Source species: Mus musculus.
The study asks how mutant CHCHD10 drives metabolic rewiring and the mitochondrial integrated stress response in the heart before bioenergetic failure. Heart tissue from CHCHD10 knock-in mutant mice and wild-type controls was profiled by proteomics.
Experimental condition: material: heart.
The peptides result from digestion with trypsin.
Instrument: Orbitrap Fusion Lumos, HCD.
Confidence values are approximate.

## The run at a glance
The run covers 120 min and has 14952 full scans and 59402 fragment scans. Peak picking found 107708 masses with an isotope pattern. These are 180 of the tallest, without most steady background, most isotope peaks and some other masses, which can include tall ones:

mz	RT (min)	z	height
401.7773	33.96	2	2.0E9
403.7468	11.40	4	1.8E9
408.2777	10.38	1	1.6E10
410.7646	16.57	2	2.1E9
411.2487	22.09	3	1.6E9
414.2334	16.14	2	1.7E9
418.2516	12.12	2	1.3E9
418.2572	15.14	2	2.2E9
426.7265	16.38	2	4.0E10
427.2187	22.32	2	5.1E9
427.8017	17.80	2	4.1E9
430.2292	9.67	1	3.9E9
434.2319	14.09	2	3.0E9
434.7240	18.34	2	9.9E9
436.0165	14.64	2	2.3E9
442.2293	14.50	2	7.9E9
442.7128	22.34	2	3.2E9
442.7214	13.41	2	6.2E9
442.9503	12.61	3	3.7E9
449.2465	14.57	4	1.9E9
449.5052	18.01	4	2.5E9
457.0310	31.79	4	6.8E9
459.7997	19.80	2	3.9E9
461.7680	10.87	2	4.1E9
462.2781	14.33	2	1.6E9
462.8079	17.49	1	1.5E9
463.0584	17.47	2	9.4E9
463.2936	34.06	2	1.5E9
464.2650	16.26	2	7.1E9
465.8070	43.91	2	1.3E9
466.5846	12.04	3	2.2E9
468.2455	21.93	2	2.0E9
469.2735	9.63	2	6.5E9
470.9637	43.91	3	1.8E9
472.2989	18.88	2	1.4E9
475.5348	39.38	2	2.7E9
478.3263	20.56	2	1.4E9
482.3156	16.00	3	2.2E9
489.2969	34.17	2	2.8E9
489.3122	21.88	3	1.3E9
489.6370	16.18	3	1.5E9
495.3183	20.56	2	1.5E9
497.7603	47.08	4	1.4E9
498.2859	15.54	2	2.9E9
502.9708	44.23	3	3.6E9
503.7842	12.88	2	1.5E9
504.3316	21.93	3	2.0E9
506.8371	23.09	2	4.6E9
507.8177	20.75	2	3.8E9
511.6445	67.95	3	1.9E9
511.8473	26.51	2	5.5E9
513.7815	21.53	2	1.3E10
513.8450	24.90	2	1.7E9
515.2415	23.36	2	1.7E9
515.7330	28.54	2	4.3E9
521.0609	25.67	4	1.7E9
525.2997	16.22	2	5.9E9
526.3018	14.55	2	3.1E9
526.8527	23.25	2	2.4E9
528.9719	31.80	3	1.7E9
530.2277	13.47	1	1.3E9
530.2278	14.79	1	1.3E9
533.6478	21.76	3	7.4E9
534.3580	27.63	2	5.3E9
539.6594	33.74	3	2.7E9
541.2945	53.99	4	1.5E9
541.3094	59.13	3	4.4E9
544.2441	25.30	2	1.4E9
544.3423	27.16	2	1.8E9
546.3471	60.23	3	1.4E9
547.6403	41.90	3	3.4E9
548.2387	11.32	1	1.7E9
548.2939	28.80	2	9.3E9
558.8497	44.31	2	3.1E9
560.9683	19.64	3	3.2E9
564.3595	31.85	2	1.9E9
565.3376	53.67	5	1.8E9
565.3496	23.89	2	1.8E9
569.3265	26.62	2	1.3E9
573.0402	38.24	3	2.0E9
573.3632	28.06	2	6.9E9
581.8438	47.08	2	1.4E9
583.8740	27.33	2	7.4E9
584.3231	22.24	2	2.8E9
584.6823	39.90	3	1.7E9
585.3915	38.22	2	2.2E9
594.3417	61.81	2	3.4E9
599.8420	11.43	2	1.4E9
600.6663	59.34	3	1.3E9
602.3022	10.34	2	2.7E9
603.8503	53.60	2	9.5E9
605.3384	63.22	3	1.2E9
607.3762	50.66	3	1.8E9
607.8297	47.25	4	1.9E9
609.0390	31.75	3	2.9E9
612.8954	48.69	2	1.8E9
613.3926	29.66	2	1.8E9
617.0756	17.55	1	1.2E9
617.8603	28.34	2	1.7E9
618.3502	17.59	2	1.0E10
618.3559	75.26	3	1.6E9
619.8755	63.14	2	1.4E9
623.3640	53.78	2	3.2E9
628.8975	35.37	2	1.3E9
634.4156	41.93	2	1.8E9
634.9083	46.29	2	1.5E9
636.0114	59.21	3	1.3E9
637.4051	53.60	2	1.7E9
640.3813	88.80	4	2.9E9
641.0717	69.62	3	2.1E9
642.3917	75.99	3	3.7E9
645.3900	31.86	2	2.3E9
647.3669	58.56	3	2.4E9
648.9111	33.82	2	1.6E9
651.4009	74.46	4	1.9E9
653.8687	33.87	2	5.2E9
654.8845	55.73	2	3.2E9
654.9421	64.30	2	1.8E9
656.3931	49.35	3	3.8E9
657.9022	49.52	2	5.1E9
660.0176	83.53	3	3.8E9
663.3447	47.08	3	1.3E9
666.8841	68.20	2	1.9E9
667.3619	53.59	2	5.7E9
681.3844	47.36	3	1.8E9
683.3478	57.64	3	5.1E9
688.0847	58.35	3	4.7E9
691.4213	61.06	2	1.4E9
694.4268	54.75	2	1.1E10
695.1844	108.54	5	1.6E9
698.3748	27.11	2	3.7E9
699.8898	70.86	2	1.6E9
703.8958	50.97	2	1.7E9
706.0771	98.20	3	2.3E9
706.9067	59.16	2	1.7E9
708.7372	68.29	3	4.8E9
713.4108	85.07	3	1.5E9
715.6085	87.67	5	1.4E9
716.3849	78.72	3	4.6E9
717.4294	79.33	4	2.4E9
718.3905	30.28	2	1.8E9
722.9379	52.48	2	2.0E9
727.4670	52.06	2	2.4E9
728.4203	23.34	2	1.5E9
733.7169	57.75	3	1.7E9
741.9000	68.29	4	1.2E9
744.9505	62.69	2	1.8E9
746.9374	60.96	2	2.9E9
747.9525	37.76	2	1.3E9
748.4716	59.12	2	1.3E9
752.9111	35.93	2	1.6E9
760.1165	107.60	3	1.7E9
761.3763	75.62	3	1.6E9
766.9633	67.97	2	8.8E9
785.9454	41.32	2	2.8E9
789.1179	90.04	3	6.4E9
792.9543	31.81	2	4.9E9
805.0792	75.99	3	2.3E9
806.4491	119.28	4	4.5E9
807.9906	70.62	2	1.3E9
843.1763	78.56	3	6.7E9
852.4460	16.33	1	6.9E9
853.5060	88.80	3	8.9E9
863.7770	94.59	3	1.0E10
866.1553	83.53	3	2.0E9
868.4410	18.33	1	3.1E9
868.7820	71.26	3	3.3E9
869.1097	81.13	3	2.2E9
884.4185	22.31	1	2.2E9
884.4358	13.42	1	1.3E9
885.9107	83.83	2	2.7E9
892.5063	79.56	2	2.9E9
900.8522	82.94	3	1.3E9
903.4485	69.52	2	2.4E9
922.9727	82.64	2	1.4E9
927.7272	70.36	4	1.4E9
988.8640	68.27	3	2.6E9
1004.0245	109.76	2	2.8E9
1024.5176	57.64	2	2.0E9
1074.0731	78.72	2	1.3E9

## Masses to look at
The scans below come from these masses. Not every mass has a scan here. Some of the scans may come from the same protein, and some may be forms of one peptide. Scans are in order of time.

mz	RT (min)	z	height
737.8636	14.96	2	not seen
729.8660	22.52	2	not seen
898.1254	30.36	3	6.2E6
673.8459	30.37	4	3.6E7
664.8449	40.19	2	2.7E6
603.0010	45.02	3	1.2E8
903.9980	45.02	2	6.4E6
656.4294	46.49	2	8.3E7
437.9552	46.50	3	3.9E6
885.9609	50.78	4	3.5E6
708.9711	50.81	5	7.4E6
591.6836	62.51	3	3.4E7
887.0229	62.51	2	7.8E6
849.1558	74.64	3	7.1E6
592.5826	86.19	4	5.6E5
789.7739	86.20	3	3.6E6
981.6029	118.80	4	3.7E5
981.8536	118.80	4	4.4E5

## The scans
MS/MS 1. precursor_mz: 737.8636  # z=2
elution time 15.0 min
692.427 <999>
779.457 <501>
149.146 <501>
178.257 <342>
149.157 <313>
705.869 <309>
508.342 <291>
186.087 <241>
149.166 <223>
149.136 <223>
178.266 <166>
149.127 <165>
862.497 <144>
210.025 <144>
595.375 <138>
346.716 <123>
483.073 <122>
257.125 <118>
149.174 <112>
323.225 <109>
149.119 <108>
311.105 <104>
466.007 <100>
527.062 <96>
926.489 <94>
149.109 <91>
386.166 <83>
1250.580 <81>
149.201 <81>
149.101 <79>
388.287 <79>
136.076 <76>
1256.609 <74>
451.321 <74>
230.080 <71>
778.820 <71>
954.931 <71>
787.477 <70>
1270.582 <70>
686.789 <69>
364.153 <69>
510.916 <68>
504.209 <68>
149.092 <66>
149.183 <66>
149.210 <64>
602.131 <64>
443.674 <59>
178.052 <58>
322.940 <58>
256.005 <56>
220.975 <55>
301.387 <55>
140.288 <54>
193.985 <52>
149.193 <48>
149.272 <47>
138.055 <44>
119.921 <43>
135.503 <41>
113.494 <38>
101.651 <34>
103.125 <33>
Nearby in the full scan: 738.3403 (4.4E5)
Peak labels:
* 136.076 = immonium Y
* 186.087 = b2
* 257.125 = b3
* 364.153 = int AEY
* 386.166 = b4
* 451.321 = y1
* 508.342 = y2
* 595.375 = y3
* 692.427 = y4
* 779.457 = y5
* 862.497 = y6-CH4SO
* 926.489 = y6
Sequence: ANAEYM(ox)SPSGK(tmtpro)
How sure: near certain
Also possible: none found
Protein: Metaxin-2 (Mtx2, O88441)

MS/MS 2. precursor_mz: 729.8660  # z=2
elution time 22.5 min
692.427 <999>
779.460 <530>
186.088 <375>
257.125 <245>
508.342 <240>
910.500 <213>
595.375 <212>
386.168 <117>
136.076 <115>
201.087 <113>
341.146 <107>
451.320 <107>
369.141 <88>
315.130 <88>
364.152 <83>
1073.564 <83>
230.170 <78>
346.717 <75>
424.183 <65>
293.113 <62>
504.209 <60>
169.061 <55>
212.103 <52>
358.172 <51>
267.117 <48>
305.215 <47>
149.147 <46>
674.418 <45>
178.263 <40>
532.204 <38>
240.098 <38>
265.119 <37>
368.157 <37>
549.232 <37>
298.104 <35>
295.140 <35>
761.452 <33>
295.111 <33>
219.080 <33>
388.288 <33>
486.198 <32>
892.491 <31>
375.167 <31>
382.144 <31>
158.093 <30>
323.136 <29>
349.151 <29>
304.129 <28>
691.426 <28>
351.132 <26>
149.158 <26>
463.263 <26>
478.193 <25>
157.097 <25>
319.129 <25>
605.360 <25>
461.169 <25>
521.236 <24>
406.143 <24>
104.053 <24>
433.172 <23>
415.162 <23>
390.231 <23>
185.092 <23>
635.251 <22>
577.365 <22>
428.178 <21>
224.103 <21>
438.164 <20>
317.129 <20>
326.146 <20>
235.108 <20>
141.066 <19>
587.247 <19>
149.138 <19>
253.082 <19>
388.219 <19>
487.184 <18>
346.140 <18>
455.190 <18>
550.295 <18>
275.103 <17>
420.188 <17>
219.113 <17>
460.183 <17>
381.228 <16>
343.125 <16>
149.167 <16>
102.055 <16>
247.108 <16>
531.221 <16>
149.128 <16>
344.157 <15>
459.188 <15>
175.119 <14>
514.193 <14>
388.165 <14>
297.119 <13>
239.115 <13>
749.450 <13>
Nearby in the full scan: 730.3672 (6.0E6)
Relative to scan 1, this peptide measures about 16.00 Da lighter. The peaks in common include that scan's b2, b3, b4, y1, y2, y3, y4 and y5. Shifted by that mass: that scan's y6 to 910.500.
Peak labels:
* 102.055 = immonium E
* 104.053 = immonium M
* 136.076 = immonium Y
* 157.097 = int SP-CO
* 158.093 = a2
* 169.061 = b2-NH3
* 185.092 = int SP
* 186.088 = b2
* 201.087 = int AE
* 219.080 = int MS
* 239.115 = b3-H2O
* 240.098 = b3-NH3
* 257.125 = b3
* 265.119 = int EY-CO
* 267.117 = int YM-CO
* 275.103 = int EY-H2O
* 293.113 = int EY
* 295.111 = int YM
* 297.119 = int NAE-H2O
* 305.215 = whole tag
* 315.130 = int NAE
* 346.140 = int AEY-H2O
* 358.172 = a4
* 364.152 = int AEY
* 368.157 = b4-H2O
* 369.141 = b4-NH3
* 381.228 = y5-H2O^2+
* 382.144 = int YMS
* 386.168 = b4
* 390.231 = y5^2+
* 451.320 = y1
* 478.193 = int NAEY
* 508.342 = y2
* 521.236 = a5
* 531.221 = b5-H2O
* 532.204 = b5-NH3
* 549.232 = b5
* 577.365 = y3-H2O
* 595.375 = y3
* 674.418 = y4-H2O
* 692.427 = y4
* 761.452 = y5-H2O
* 779.460 = y5
* 892.491 = y6-H2O
* 910.500 = y6
* 1073.564 = y7
Sequence: ANAEYMSPSGK(tmtpro)
How sure: near certain
Also possible: none found
Protein: Metaxin-2 (Mtx2, O88441)

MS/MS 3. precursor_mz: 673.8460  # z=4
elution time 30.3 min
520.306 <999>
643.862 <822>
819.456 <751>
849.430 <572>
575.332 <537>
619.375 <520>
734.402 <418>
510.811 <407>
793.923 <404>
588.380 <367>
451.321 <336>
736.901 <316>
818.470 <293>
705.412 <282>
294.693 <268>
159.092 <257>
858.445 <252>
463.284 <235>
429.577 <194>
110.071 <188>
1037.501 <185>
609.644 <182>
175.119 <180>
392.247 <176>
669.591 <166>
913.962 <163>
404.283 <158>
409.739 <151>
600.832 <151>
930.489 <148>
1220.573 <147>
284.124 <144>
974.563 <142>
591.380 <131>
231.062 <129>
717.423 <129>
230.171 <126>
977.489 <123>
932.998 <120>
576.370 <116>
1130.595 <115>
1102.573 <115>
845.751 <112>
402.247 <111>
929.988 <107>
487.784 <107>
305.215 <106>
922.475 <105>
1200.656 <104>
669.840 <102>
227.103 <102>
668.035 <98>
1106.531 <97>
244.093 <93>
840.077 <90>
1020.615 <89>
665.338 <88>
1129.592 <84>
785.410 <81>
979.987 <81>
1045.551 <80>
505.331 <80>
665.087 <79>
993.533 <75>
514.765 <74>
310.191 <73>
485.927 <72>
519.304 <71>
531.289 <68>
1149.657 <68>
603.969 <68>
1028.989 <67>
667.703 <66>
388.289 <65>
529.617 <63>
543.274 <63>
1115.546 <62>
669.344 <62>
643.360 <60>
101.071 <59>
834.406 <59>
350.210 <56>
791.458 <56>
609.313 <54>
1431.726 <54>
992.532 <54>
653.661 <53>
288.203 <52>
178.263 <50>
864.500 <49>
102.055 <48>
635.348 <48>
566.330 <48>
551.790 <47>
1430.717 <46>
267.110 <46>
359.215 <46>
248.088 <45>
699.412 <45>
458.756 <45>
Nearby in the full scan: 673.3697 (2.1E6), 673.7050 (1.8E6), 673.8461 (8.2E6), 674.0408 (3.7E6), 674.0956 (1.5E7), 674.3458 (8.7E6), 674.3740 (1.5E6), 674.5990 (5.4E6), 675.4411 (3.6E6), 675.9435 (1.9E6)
Peak labels:
* 101.071 = immonium Q
* 102.055 = immonium E
* 110.071 = immonium H
* 159.092 = immonium W
* 175.119 = y1
* 231.062 = int DD
* 244.093 = int DQ
* 267.110 = int HE
* 288.203 = y2
* 305.215 = whole tag
* 392.247 = b1
* 402.247 = y3
* 429.577 = y8^3+
* 463.284 = b2
* 510.811 = y6^2+
* 520.306 = b3
* 529.617 = y10^3+
* 531.289 = y4
* 566.330 = y7-H2O^2+
* 575.332 = y7^2+
* 591.380 = a4
* 619.375 = b4
* 635.348 = y8-NH3^2+
* 643.862 = y8^2+
* 653.661 = y13^3+
* 669.344 = prec-H2O^4+
* 669.591 = prec-NH3^4+
* 669.840 = prec-NH3^4+ M+1
* 734.402 = b5
* 736.901 = y9^2+
* 785.410 = y10-NH3^2+
* 793.923 = y10^2+
* 849.430 = b6
* 858.445 = y11^2+
* 913.962 = y12-NH3^2+
* 922.475 = y12^2+
* 977.489 = b7
* 979.987 = y13^2+
* 1020.615 = y6
* 1028.989 = y14-NH3^2+
* 1037.501 = y14^2+
* 1106.531 = b8
* 1115.546 = y16^2+
* 1149.657 = y7
* 1220.573 = b9
Sequence: (tmtpro)-SAGVDDQENWHEGK(tmtpro)ENIR
How sure: near certain
Also possible: none found
Protein: Cytosol aminopeptidase (Lap3, Q9CPY7)
Probably co-isolated: (tmtpro)-VTAENPEGVTEHK(tmtpro), charge 3, m/z 673.71; its peaks: y1 451.321, b2 505.331, b3 576.370, y2 588.380, b4 705.412, y3 717.423, y4 818.470, b5 819.456, y6 974.563, b7 1045.551, b8 1102.573, y8 1200.656, b11 1431.726

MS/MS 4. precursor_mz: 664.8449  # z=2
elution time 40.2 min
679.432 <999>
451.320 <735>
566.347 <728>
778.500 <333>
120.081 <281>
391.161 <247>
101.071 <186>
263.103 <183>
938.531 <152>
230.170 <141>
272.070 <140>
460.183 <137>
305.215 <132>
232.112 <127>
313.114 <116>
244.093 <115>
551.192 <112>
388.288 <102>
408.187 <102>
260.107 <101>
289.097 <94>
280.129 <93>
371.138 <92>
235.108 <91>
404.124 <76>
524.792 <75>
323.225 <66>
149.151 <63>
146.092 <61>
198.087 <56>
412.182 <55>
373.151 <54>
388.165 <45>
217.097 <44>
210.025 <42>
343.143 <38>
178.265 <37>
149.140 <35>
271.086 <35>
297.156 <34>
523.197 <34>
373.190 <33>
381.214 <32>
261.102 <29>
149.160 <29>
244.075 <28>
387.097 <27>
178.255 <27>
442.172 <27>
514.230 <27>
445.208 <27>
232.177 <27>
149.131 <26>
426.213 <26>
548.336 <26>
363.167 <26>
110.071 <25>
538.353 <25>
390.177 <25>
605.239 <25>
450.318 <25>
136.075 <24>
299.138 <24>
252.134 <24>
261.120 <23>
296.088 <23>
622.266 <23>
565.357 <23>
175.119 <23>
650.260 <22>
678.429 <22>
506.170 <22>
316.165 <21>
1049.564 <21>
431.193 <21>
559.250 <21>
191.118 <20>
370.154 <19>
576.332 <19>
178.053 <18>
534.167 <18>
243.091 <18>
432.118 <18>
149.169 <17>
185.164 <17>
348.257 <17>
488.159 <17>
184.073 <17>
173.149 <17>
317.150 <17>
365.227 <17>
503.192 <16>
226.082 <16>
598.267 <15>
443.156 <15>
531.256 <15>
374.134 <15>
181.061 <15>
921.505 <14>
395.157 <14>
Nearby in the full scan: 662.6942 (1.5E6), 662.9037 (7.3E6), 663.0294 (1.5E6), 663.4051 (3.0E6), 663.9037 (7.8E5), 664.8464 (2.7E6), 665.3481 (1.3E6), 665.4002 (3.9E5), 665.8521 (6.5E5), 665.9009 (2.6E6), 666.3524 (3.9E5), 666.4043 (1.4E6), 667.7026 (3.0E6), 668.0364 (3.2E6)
Peak labels:
* 101.071 = immonium Q
* 120.081 = immonium F
* 232.112 = int C(cam)V-CO
* 235.108 = a2
* 244.093 = int DQ
* 260.107 = int C(cam)V
* 261.102 = int QC(cam)-CO
* 263.103 = b2
* 289.097 = int QC(cam)
* 305.215 = whole tag
* 363.167 = a3
* 373.151 = b3-H2O
* 373.190 = int C(cam)VL
* 374.134 = b3-NH3
* 388.165 = int QC(cam)V
* 391.161 = b3
* 404.124 = int DQC(cam)
* 451.320 = y1
* 503.192 = int DQC(cam)V
* 523.197 = a4
* 524.792 = y6-H2O^2+
* 534.167 = b4-NH3
* 548.336 = y2-H2O
* 551.192 = b4
* 566.347 = y2
* 622.266 = a5
* 650.260 = b5
* 679.432 = y3
* 778.500 = y4
* 921.505 = y5-NH3
* 938.531 = y5
* 1049.564 = y6-NH3
Sequence: FDQC(cam)VLDK(tmtpro)
How sure: near certain
Also possible: none found
Protein: NADH dehydrogenase [ubiquinone] 1 alpha subcomplex subunit 8 (Ndufa8, Q9DCJ5)

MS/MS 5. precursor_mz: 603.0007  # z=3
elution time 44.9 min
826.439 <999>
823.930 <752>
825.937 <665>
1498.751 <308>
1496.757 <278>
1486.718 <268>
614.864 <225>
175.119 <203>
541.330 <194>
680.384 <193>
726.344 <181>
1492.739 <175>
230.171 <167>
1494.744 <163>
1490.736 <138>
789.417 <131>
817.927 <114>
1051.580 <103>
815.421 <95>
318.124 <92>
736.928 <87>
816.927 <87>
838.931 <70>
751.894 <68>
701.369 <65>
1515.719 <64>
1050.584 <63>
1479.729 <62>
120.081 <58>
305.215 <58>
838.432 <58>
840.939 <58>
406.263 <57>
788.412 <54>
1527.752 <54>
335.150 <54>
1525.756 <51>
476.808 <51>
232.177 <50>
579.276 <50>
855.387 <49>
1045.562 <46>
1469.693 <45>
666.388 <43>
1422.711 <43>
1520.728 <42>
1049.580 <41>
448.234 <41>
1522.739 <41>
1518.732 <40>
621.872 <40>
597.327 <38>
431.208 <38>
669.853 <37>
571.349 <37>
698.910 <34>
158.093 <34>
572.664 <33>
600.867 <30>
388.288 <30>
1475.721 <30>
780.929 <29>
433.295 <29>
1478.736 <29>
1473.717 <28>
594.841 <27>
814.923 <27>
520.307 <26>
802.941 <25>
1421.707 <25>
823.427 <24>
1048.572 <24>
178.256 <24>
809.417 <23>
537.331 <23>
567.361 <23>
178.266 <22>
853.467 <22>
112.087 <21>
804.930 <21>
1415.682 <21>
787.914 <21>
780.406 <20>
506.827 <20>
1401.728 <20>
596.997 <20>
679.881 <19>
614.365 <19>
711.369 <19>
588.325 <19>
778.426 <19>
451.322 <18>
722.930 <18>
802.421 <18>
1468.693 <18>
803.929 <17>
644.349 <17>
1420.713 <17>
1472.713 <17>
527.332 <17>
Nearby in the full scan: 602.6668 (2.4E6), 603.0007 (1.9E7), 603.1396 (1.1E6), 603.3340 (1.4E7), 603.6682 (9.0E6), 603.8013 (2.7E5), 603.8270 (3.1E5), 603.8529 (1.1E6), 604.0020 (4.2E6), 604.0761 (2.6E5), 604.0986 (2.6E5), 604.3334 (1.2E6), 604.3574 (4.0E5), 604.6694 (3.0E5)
Peak labels:
* 112.087 = immonium R-NH3
* 120.081 = immonium F
* 158.093 = y1-NH3
* 175.119 = y1
* 305.215 = whole tag
* 318.124 = y2-NH3
* 335.150 = y2
* 406.263 = b1
* 431.208 = y3-NH3
* 448.234 = y3
* 476.808 = b3^2+
* 520.307 = b2
* 541.330 = b4^2+
* 579.276 = y4
* 596.997 = prec-H2O^3+
* 597.327 = prec-NH3^3+
* 614.864 = b5^2+
* 644.349 = y7^2+
* 680.384 = b6^2+
* 701.369 = y8^2+
* 726.344 = y5
* 736.928 = b7^2+
* 855.387 = y6
* 1401.728 = y8
Sequence: (tmtpro)-TNK(tmtpro)EFMLC(cam)R
How sure: near certain
Also possible: none found
Protein: NADH dehydrogenase [ubiquinone] 1 alpha subcomplex subunit 8 (Ndufa8, Q9DCJ5)

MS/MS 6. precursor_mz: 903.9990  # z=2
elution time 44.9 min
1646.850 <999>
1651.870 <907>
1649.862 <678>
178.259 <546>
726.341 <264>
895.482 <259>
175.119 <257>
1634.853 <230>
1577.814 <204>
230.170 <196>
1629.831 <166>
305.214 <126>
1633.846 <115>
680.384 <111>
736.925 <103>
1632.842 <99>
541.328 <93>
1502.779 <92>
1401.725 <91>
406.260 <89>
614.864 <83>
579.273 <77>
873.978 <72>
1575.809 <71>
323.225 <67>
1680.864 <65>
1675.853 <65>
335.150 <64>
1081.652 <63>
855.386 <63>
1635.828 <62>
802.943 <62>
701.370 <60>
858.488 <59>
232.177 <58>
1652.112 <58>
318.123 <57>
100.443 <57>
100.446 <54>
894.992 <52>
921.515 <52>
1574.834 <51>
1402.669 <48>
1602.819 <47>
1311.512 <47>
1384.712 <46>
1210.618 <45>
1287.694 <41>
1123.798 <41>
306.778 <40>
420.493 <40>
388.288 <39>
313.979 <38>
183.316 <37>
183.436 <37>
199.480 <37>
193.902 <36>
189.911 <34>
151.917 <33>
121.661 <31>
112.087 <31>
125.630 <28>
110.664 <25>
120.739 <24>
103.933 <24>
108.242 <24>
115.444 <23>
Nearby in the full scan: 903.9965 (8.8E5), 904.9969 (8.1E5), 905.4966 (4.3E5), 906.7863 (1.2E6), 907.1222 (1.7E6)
The same neutral mass as scan 5, in a different charge state and at about the same time. The peaks in common include scan 5's b7^2+, y1, y2, y4, y5, y6, y8 and y8^2+.
Peak labels:
* 112.087 = immonium R-NH3
* 175.119 = y1
* 305.214 = whole tag
* 318.123 = y2-NH3
* 335.150 = y2
* 406.260 = b1
* 541.328 = b4^2+
* 579.273 = y4
* 614.864 = b5^2+
* 680.384 = b6^2+
* 701.370 = y8^2+
* 726.341 = y5
* 736.925 = b7^2+
* 855.386 = y6
* 894.992 = prec-H2O^2+
* 895.482 = prec-NH3^2+
* 1081.652 = b4
* 1287.694 = y7
* 1384.712 = y8-NH3
* 1401.725 = y8
Sequence: (tmtpro)-TNK(tmtpro)EFMLC(cam)R
How sure: near certain
Also possible: none found
Protein: NADH dehydrogenase [ubiquinone] 1 alpha subcomplex subunit 8 (Ndufa8, Q9DCJ5)

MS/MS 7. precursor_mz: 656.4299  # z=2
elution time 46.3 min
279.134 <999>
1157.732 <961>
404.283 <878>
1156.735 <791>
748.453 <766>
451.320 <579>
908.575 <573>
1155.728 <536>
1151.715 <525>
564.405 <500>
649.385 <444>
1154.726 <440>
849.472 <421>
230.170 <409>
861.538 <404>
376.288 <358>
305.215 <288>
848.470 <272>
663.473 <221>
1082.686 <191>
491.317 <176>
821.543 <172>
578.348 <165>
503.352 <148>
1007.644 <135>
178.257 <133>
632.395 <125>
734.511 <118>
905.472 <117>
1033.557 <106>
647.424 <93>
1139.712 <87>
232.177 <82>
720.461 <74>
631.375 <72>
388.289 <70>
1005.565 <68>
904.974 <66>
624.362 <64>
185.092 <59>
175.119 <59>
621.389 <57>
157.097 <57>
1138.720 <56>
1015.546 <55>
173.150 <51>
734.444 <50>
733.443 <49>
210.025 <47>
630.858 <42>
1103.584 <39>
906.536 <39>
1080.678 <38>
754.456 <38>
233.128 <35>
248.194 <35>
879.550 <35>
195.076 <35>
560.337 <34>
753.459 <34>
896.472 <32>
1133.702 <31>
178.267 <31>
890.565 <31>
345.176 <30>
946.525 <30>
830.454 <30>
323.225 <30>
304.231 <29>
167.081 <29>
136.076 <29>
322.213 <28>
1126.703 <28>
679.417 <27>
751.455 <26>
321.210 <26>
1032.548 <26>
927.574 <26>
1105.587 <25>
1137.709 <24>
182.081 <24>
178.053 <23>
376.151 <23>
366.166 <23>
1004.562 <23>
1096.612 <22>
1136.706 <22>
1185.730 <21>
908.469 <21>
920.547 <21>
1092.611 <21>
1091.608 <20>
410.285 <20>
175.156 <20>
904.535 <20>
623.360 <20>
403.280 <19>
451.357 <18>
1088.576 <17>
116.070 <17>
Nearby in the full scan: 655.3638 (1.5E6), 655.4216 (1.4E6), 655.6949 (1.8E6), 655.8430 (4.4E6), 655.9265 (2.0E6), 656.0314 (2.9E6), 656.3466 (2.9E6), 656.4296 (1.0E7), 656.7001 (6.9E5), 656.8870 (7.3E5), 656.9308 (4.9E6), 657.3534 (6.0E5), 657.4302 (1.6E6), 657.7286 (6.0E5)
Peak labels:
* 305.215 = whole tag
* 345.176 = int SSAV
* 376.288 = a1
* 404.283 = b1
* 451.320 = y1
* 491.317 = b2
* 560.337 = b3-H2O
* 564.405 = y2
* 578.348 = b3
* 621.389 = a4
* 631.375 = b4-H2O
* 647.424 = prec-H2O^2+
* 649.385 = b4
* 663.473 = y3
* 720.461 = a5
* 734.511 = y4
* 748.453 = b5
* 821.543 = y5
* 861.538 = b6
* 890.565 = y6-H2O
* 908.575 = y6
Sequence: (tmtpro)-VSSAVLK(tmtpro)
How sure: near certain
Also possible: none found
Protein: NADH dehydrogenase [ubiquinone] 1 alpha subcomplex subunit 8 (Ndufa8, Q9DCJ5)

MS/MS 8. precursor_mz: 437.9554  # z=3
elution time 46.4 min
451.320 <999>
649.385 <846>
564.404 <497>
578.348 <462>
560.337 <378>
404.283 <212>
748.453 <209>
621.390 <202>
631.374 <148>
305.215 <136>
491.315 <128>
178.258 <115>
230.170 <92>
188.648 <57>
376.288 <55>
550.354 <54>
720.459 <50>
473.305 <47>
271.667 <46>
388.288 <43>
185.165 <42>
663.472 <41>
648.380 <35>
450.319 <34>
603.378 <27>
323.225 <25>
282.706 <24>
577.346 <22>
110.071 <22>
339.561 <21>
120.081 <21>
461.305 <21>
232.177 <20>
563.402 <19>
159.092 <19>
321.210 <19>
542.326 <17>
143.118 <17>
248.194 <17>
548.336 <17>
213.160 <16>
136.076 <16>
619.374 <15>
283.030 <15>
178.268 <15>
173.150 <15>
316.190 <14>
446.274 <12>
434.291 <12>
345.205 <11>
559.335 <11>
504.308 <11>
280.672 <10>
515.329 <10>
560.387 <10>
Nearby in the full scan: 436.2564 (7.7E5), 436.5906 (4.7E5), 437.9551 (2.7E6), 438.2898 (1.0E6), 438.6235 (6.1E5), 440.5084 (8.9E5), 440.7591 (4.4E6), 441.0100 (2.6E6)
The same neutral mass as scan 7, at another charge and at about the same time. The peaks in common include scan 7's b1, b2, b3, b4, b5, y1, y2 and y3.
Peak labels:
* 185.165 = int VL-CO
* 213.160 = int VL
* 282.706 = y2^2+
* 305.215 = whole tag
* 376.288 = a1
* 404.283 = b1
* 434.291 = y1-NH3
* 446.274 = y6-NH3^2+
* 451.320 = y1
* 473.305 = b2-H2O
* 491.315 = b2
* 550.354 = a3
* 560.337 = b3-H2O
* 564.404 = y2
* 578.348 = b3
* 621.390 = a4
* 631.374 = b4-H2O
* 649.385 = b4
* 663.472 = y3
* 720.459 = a5
* 748.453 = b5
Sequence: (tmtpro)-VSSAVLK(tmtpro)
How sure: very likely
Also possible: none found
Protein: NADH dehydrogenase [ubiquinone] 1 alpha subcomplex subunit 8 (Ndufa8, Q9DCJ5)

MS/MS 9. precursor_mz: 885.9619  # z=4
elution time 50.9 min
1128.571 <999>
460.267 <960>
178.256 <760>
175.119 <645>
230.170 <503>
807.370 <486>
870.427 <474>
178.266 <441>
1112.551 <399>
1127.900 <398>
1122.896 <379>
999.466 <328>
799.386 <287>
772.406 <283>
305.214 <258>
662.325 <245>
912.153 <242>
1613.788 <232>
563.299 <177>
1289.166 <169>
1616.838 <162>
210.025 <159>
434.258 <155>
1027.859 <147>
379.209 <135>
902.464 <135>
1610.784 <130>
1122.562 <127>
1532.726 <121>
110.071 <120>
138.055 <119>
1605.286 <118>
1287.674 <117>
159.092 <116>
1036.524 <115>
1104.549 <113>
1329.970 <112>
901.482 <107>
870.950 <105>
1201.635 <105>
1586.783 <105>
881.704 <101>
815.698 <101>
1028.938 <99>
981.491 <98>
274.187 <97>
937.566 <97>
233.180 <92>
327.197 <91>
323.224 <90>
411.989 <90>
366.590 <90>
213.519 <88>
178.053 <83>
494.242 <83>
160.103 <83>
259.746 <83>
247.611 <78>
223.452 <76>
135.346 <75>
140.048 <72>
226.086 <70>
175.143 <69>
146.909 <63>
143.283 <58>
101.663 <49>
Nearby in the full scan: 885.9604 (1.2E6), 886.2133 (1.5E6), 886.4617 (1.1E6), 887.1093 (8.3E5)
Peak labels:
* 110.071 = immonium H
* 159.092 = immonium W
* 175.119 = y1
* 274.187 = y2
* 305.214 = whole tag
* 434.258 = b1
* 460.267 = y3
* 563.299 = b2
* 662.325 = y5
* 799.386 = y6
* 807.370 = b4
* 870.427 = y7
* 881.704 = prec-NH3^4+
* 901.482 = y12^2+
* 912.153 = y17^3+
* 999.466 = y8
* 1027.859 = b18^3+
* 1036.524 = y20^3+
* 1112.551 = y9
* 1122.896 = b20^3+
Sequence: (tmtpro)-EEEDGQWK(tmtpro)EEQK(tmtpro)LEAHSDWVR
How sure: near certain
Also possible: none found
Protein: Protein SEC13 homolog (Sec13, Q9D1M0)

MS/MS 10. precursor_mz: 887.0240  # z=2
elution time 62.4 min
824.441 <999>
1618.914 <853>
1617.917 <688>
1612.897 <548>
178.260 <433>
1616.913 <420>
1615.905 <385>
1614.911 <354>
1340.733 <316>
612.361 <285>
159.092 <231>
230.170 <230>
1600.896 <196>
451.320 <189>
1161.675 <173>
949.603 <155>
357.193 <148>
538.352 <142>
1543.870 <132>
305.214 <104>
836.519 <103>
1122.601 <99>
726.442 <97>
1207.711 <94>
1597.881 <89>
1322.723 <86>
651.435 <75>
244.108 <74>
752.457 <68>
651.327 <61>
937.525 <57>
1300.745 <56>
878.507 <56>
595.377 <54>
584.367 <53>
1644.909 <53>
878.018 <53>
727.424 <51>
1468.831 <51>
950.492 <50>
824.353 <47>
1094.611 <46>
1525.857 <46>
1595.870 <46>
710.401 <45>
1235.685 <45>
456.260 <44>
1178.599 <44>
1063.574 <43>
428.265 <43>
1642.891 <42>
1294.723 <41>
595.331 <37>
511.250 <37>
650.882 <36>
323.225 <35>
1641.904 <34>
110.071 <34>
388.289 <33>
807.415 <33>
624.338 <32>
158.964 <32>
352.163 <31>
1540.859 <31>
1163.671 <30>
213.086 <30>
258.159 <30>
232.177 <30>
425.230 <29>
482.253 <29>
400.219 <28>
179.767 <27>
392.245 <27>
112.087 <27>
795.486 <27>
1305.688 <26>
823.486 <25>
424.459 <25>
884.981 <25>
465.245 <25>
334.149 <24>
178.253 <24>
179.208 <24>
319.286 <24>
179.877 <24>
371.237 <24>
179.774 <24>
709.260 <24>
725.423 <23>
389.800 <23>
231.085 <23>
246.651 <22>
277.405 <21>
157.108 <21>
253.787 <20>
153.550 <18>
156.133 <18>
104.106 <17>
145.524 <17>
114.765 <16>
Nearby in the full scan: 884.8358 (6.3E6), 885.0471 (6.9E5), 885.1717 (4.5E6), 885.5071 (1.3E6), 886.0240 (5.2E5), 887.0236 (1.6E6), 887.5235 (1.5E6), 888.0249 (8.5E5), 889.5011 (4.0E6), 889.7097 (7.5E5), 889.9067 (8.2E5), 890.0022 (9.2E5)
Peak labels:
* 112.087 = immonium R-NH3
* 159.092 = immonium W
* 305.214 = whole tag
* 357.193 = b3
* 428.265 = a4
* 451.320 = y1
* 456.260 = b4
* 511.250 = int PDLGQ
* 538.352 = y2
* 584.367 = a5
* 595.331 = b5-NH3
* 612.361 = b5
* 624.338 = int PDLGQL
* 650.882 = y9-NH3^2+
* 651.435 = y3
* 807.415 = b7-NH3
* 824.441 = b7
* 836.519 = y5
* 878.018 = prec-H2O^2+
* 878.507 = prec-NH3^2+
* 937.525 = b8
* 949.603 = y6
* 1094.611 = a10
* 1122.601 = b10
* 1161.675 = y8
* 1235.685 = b11
* 1294.723 = a12
* 1300.745 = y9-NH3
* 1305.688 = b12-NH3
* 1322.723 = b12
Sequence: LGWVRPDLGQLSK(tmtpro)
How sure: near certain
Also possible: none found
Protein: NADH dehydrogenase [ubiquinone] 1 alpha subcomplex subunit 8 (Ndufa8, Q9DCJ5)

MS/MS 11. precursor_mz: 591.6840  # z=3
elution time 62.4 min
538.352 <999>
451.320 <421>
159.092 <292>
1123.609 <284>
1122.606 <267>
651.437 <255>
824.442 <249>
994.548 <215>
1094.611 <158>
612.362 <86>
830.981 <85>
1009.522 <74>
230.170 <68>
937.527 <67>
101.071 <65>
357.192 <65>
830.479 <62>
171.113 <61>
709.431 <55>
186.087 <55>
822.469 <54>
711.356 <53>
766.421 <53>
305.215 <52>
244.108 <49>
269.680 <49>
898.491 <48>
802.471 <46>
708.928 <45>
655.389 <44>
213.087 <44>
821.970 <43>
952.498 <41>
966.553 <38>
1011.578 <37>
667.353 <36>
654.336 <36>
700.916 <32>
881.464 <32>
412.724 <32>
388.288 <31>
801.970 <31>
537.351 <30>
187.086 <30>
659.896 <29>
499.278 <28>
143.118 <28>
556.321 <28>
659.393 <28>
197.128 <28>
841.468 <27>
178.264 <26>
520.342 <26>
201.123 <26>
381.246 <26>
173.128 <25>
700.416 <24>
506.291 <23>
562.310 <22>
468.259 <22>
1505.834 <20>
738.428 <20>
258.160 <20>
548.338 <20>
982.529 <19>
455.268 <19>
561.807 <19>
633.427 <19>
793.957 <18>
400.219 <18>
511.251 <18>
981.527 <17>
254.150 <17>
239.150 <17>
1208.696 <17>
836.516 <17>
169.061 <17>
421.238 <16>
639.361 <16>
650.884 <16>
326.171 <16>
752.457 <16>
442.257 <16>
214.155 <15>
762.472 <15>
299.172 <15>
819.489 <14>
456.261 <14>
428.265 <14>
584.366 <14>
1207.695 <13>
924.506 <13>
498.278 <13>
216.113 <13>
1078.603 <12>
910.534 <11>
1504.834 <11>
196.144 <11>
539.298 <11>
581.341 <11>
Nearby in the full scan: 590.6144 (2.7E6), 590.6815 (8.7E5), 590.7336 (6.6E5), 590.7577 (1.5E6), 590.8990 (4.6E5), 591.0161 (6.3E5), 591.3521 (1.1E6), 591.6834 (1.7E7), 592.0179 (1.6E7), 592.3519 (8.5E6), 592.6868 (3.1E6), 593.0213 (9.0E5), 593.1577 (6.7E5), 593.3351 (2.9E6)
Same neutral mass as scan 10, at another charge and at about the same time. The peaks in common include that scan's b5, b7, b8, b10, y1, y2, y3 and y5.
Peak labels:
* 101.071 = immonium Q
* 143.118 = a2
* 159.092 = immonium W
* 171.113 = b2
* 173.128 = int LS-CO
* 186.087 = int GQ
* 201.123 = int LS
* 213.087 = int PD
* 216.113 = int GW-CO
* 244.108 = int GW
* 269.680 = y2^2+
* 299.172 = int LGQ
* 305.215 = whole tag
* 326.171 = int PDL
* 357.192 = b3
* 381.246 = y4-H2O^2+
* 412.724 = b7^2+
* 428.265 = a4
* 442.257 = int WVR
* 451.320 = y1
* 456.261 = b4
* 468.259 = int VRPD
* 499.278 = int GWVR
* 511.251 = int PDLGQ
* 520.342 = y2-H2O
* 538.352 = y2
* 561.807 = b10^2+
* 562.310 = b10^2+ M+1
* 581.341 = y8^2+
* 584.366 = a5
* 612.362 = b5
* 633.427 = y3-H2O
* 650.884 = y9-NH3^2+
* 651.437 = y3
* 659.393 = y9^2+
* 659.896 = y9^2+ M+1
* 700.416 = y10-NH3^2+
* 700.916 = y10-NH3^2+ M+1
* 708.928 = y10^2+
* 709.431 = y10^2+ M+1
* 762.472 = y4-NH3
* 801.970 = y11^2+
* 802.471 = y11^2+ M+1
* 819.489 = y5-NH3
* 821.970 = y12-NH3^2+
* 822.469 = y12-NH3^2+ M+1
* 824.442 = b7
* 830.479 = y12^2+
* 830.981 = y12^2+ M+1
* 836.516 = y5
* 937.527 = b8
* 966.553 = a9
* 994.548 = b9
* 1094.611 = a10
* 1122.606 = b10
* 1123.609 = b10 M+1
Sequence: LGWVRPDLGQLSK(tmtpro)
How sure: near certain
Also possible: none found
Protein: NADH dehydrogenase [ubiquinone] 1 alpha subcomplex subunit 8 (Ndufa8, Q9DCJ5)

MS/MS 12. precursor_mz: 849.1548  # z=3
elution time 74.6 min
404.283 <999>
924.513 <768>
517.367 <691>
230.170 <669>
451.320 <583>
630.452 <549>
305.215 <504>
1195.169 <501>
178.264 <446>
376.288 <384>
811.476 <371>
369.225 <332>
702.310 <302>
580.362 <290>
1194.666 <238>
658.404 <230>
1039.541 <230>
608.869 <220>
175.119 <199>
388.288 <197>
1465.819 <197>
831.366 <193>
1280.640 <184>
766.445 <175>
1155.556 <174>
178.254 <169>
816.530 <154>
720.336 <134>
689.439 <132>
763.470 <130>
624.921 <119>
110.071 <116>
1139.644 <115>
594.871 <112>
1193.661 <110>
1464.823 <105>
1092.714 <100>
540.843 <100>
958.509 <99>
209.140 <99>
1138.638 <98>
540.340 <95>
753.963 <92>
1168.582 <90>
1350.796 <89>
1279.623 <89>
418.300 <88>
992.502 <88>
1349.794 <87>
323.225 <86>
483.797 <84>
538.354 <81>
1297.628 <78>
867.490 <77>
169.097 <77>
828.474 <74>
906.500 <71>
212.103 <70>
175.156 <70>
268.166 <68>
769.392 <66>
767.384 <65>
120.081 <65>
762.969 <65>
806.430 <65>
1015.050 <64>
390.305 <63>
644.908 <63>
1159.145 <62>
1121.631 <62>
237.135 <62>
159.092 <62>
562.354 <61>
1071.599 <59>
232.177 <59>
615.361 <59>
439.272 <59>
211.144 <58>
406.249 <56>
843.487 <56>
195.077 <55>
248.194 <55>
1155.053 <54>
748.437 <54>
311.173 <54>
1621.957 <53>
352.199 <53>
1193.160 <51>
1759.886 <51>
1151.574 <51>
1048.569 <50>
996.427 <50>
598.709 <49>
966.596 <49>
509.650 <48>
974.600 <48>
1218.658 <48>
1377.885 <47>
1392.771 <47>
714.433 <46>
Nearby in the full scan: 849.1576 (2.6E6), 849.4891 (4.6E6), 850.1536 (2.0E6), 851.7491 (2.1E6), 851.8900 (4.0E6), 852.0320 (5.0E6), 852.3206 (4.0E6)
Peak labels:
* 159.092 = immonium W
* 305.215 = whole tag
* 376.288 = a1
* 404.283 = b1
* 451.320 = y1
* 517.367 = b2
* 562.354 = y2-H2O
* 580.362 = y2
* 624.921 = b5^2+
* 630.452 = b3
* 689.439 = b6^2+
* 748.437 = y3-H2O
* 753.963 = b7^2+
* 766.445 = y3
* 811.476 = b8^2+
* 816.530 = b4
* 843.487 = prec-NH3^3+
* 867.490 = y4
* 906.500 = y5-H2O
* 924.513 = y5
* 958.509 = y10^2+
* 1015.050 = y11^2+
* 1039.541 = y6
* 1071.599 = y12^2+
* 1168.582 = y7
* 1279.623 = y8-H2O
* 1297.628 = y8
* 1377.885 = b6
* 1621.957 = b8
Sequence: (tmtpro)-VIIWK(tmtpro)EEN(deam)GTWEK(tmtpro)
How sure: near certain
Also possible: none found
Protein: Protein SEC13 homolog (Sec13, Q9D1M0)

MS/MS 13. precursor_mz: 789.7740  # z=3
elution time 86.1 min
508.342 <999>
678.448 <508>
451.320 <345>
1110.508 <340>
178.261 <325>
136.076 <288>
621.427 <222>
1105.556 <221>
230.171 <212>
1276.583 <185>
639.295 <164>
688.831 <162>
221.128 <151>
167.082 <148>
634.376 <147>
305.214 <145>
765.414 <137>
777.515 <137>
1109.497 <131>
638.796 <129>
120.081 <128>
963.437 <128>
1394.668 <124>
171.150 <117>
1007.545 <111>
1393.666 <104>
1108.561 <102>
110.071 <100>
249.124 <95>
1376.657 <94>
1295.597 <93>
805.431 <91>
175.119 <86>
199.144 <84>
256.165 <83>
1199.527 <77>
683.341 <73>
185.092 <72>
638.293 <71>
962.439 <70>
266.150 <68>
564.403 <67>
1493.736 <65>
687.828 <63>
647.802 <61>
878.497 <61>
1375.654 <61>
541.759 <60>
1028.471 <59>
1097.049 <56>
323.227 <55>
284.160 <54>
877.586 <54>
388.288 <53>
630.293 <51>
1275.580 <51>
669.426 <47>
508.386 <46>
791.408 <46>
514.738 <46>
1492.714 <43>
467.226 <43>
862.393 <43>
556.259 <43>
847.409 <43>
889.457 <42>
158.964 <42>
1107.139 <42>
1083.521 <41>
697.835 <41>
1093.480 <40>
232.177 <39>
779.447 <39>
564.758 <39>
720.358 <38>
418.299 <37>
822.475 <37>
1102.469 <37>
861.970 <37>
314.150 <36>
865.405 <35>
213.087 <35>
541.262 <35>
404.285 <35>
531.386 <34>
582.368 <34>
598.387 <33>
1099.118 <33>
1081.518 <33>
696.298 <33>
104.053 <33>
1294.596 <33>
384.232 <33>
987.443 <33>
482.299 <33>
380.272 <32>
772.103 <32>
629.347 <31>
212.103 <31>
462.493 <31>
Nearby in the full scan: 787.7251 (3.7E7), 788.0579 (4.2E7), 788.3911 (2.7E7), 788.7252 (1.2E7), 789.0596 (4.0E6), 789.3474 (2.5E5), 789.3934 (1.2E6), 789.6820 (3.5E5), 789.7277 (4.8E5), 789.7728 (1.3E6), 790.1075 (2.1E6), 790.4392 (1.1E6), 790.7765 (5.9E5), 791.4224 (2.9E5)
Peak labels:
* 110.071 = immonium H
* 120.081 = immonium F
* 136.076 = immonium Y
* 221.128 = a2
* 249.124 = b2
* 256.165 = int VVG
* 266.150 = int PSV-H2O
* 284.160 = int PSV
* 305.214 = whole tag
* 451.320 = y1
* 482.299 = int PSVVV
* 508.342 = y2
* 621.427 = y3
* 638.293 = b11-H2O^2+
* 678.448 = y4
* 687.828 = b12-H2O^2+
* 777.515 = y5
* 847.409 = b7
* 962.439 = b8
* 1081.518 = a9
* 1109.497 = b9
* 1275.580 = b11-H2O
Sequence: TFYGLHQDFPSVVVVGLGK(tmtpro)
How sure: near certain
Also possible: none found
Protein: Cytosol aminopeptidase (Lap3, Q9CPY7)

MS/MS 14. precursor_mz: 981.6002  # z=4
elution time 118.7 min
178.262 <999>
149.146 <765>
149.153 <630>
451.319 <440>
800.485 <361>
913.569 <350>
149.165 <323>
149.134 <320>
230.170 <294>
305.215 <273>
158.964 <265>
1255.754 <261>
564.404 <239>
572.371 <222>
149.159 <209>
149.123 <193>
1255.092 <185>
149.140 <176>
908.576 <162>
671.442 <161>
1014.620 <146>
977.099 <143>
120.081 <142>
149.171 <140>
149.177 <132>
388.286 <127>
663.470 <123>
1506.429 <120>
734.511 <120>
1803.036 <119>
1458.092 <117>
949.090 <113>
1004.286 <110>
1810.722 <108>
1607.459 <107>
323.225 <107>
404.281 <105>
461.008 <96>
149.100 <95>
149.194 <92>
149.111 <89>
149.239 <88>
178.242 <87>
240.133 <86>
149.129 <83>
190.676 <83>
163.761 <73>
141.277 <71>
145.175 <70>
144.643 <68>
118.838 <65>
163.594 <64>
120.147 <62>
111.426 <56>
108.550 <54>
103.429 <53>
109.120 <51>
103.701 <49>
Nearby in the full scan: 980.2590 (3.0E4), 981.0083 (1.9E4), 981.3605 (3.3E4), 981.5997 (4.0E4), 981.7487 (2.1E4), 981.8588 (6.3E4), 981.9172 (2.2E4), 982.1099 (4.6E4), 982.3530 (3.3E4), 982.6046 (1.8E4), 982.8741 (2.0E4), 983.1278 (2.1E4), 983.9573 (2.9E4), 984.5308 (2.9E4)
Relative to scan 7, this peptide measures about 2611.53 Da heavier. Recurring here: scan 7's y1, y2, y3, y4 and y6.
Peak labels:
* 305.215 = whole tag
* 451.319 = y1
* 564.404 = y2
* 572.371 = b3
* 663.470 = y3
* 671.442 = b4
* 734.511 = y4
* 800.485 = b5
* 908.576 = y6
* 913.569 = b6
* 977.099 = prec-H2O^4+
* 1004.286 = y19^3+
* 1014.620 = b13^2+
Sequence: (tmtpro)-PGIVELPTLEELK(tmtpro)VEEVK(tmtpro)VSSAVLK(tmtpro)
How sure: very likely
Also possible: none found
Protein: NADH dehydrogenase [ubiquinone] 1 alpha subcomplex subunit 8 (Ndufa8, Q9DCJ5)

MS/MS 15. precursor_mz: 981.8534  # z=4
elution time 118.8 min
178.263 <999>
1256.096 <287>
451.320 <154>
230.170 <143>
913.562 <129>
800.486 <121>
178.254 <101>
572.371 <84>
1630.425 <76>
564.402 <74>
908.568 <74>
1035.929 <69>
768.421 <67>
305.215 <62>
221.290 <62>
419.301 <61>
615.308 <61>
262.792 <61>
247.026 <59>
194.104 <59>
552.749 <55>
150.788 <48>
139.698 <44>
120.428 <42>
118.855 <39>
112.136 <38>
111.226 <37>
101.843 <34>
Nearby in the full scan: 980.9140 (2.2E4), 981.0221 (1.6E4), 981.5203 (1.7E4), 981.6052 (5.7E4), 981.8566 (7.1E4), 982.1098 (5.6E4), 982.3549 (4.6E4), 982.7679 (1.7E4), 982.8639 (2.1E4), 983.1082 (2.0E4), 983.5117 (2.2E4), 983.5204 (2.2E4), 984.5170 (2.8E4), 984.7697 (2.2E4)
Peak labels:
* 305.215 = whole tag
* 451.320 = y1
* 564.402 = y2
* 572.371 = b3
* 800.486 = b5
* 908.568 = y6
* 913.562 = b6
Sequence: (tmtpro)-PGIVELPTLEELK(tmtpro)VEEVK(tmtpro)VSSAVLK(tmtpro) with an M+1 precursor
How sure: very likely
Also possible: none found
Protein: NADH dehydrogenase [ubiquinone] 1 alpha subcomplex subunit 8 (Ndufa8, Q9DCJ5)

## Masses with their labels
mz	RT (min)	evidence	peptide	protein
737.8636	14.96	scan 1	ANAEYM(ox)SPSGK(tmtpro)	Mtx2
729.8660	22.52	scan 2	ANAEYMSPSGK(tmtpro)	Mtx2
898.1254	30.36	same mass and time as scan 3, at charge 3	(tmtpro)-SAGVDDQENWHEGK(tmtpro)ENIR	Lap3
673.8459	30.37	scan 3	(tmtpro)-SAGVDDQENWHEGK(tmtpro)ENIR	Lap3
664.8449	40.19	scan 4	FDQC(cam)VLDK(tmtpro)	Ndufa8
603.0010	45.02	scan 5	(tmtpro)-TNK(tmtpro)EFMLC(cam)R	Ndufa8
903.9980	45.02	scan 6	(tmtpro)-TNK(tmtpro)EFMLC(cam)R	Ndufa8
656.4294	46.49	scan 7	(tmtpro)-VSSAVLK(tmtpro)	Ndufa8
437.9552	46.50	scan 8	(tmtpro)-VSSAVLK(tmtpro)	Ndufa8
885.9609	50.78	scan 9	(tmtpro)-EEEDGQWK(tmtpro)EEQK(tmtpro)LEAHSDWVR	Sec13
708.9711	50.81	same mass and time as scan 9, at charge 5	(tmtpro)-EEEDGQWK(tmtpro)EEQK(tmtpro)LEAHSDWVR	Sec13
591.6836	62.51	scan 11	LGWVRPDLGQLSK(tmtpro)	Ndufa8
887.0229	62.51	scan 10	LGWVRPDLGQLSK(tmtpro)	Ndufa8
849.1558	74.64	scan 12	(tmtpro)-VIIWK(tmtpro)EEN(deam)GTWEK(tmtpro)	Sec13
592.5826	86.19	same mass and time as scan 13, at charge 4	TFYGLHQDFPSVVVVGLGK(tmtpro)	Lap3
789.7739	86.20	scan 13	TFYGLHQDFPSVVVVGLGK(tmtpro)	Lap3
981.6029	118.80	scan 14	(tmtpro)-PGIVELPTLEELK(tmtpro)VEEVK(tmtpro)VSSAVLK(tmtpro)	Ndufa8
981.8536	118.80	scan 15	(tmtpro)-PGIVELPTLEELK(tmtpro)VEEVK(tmtpro)VSSAVLK(tmtpro) with an M+1 precursor	Ndufa8

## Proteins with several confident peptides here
- Scans 3 and 13: 2 peptides of Cytosol aminopeptidase (Lap3, Q9CPY7). These scans cover residues 85-103 and 105-122 of its 519 residues.
- Scans 4, 5, 6, 7, 8, 10, 11, 14 and 15: 5 peptides of NADH dehydrogenase [ubiquinone] 1 alpha subcomplex subunit 8 (Ndufa8, Q9DCJ5). These scans cover residues 2-26, 39-47 and 107-127 of its 172 residues.
- Scans 9 and 12: 2 peptides of Protein SEC13 homolog (Sec13, Q9D1M0). These scans cover residues 83-95 and 196-216 of its 322 residues.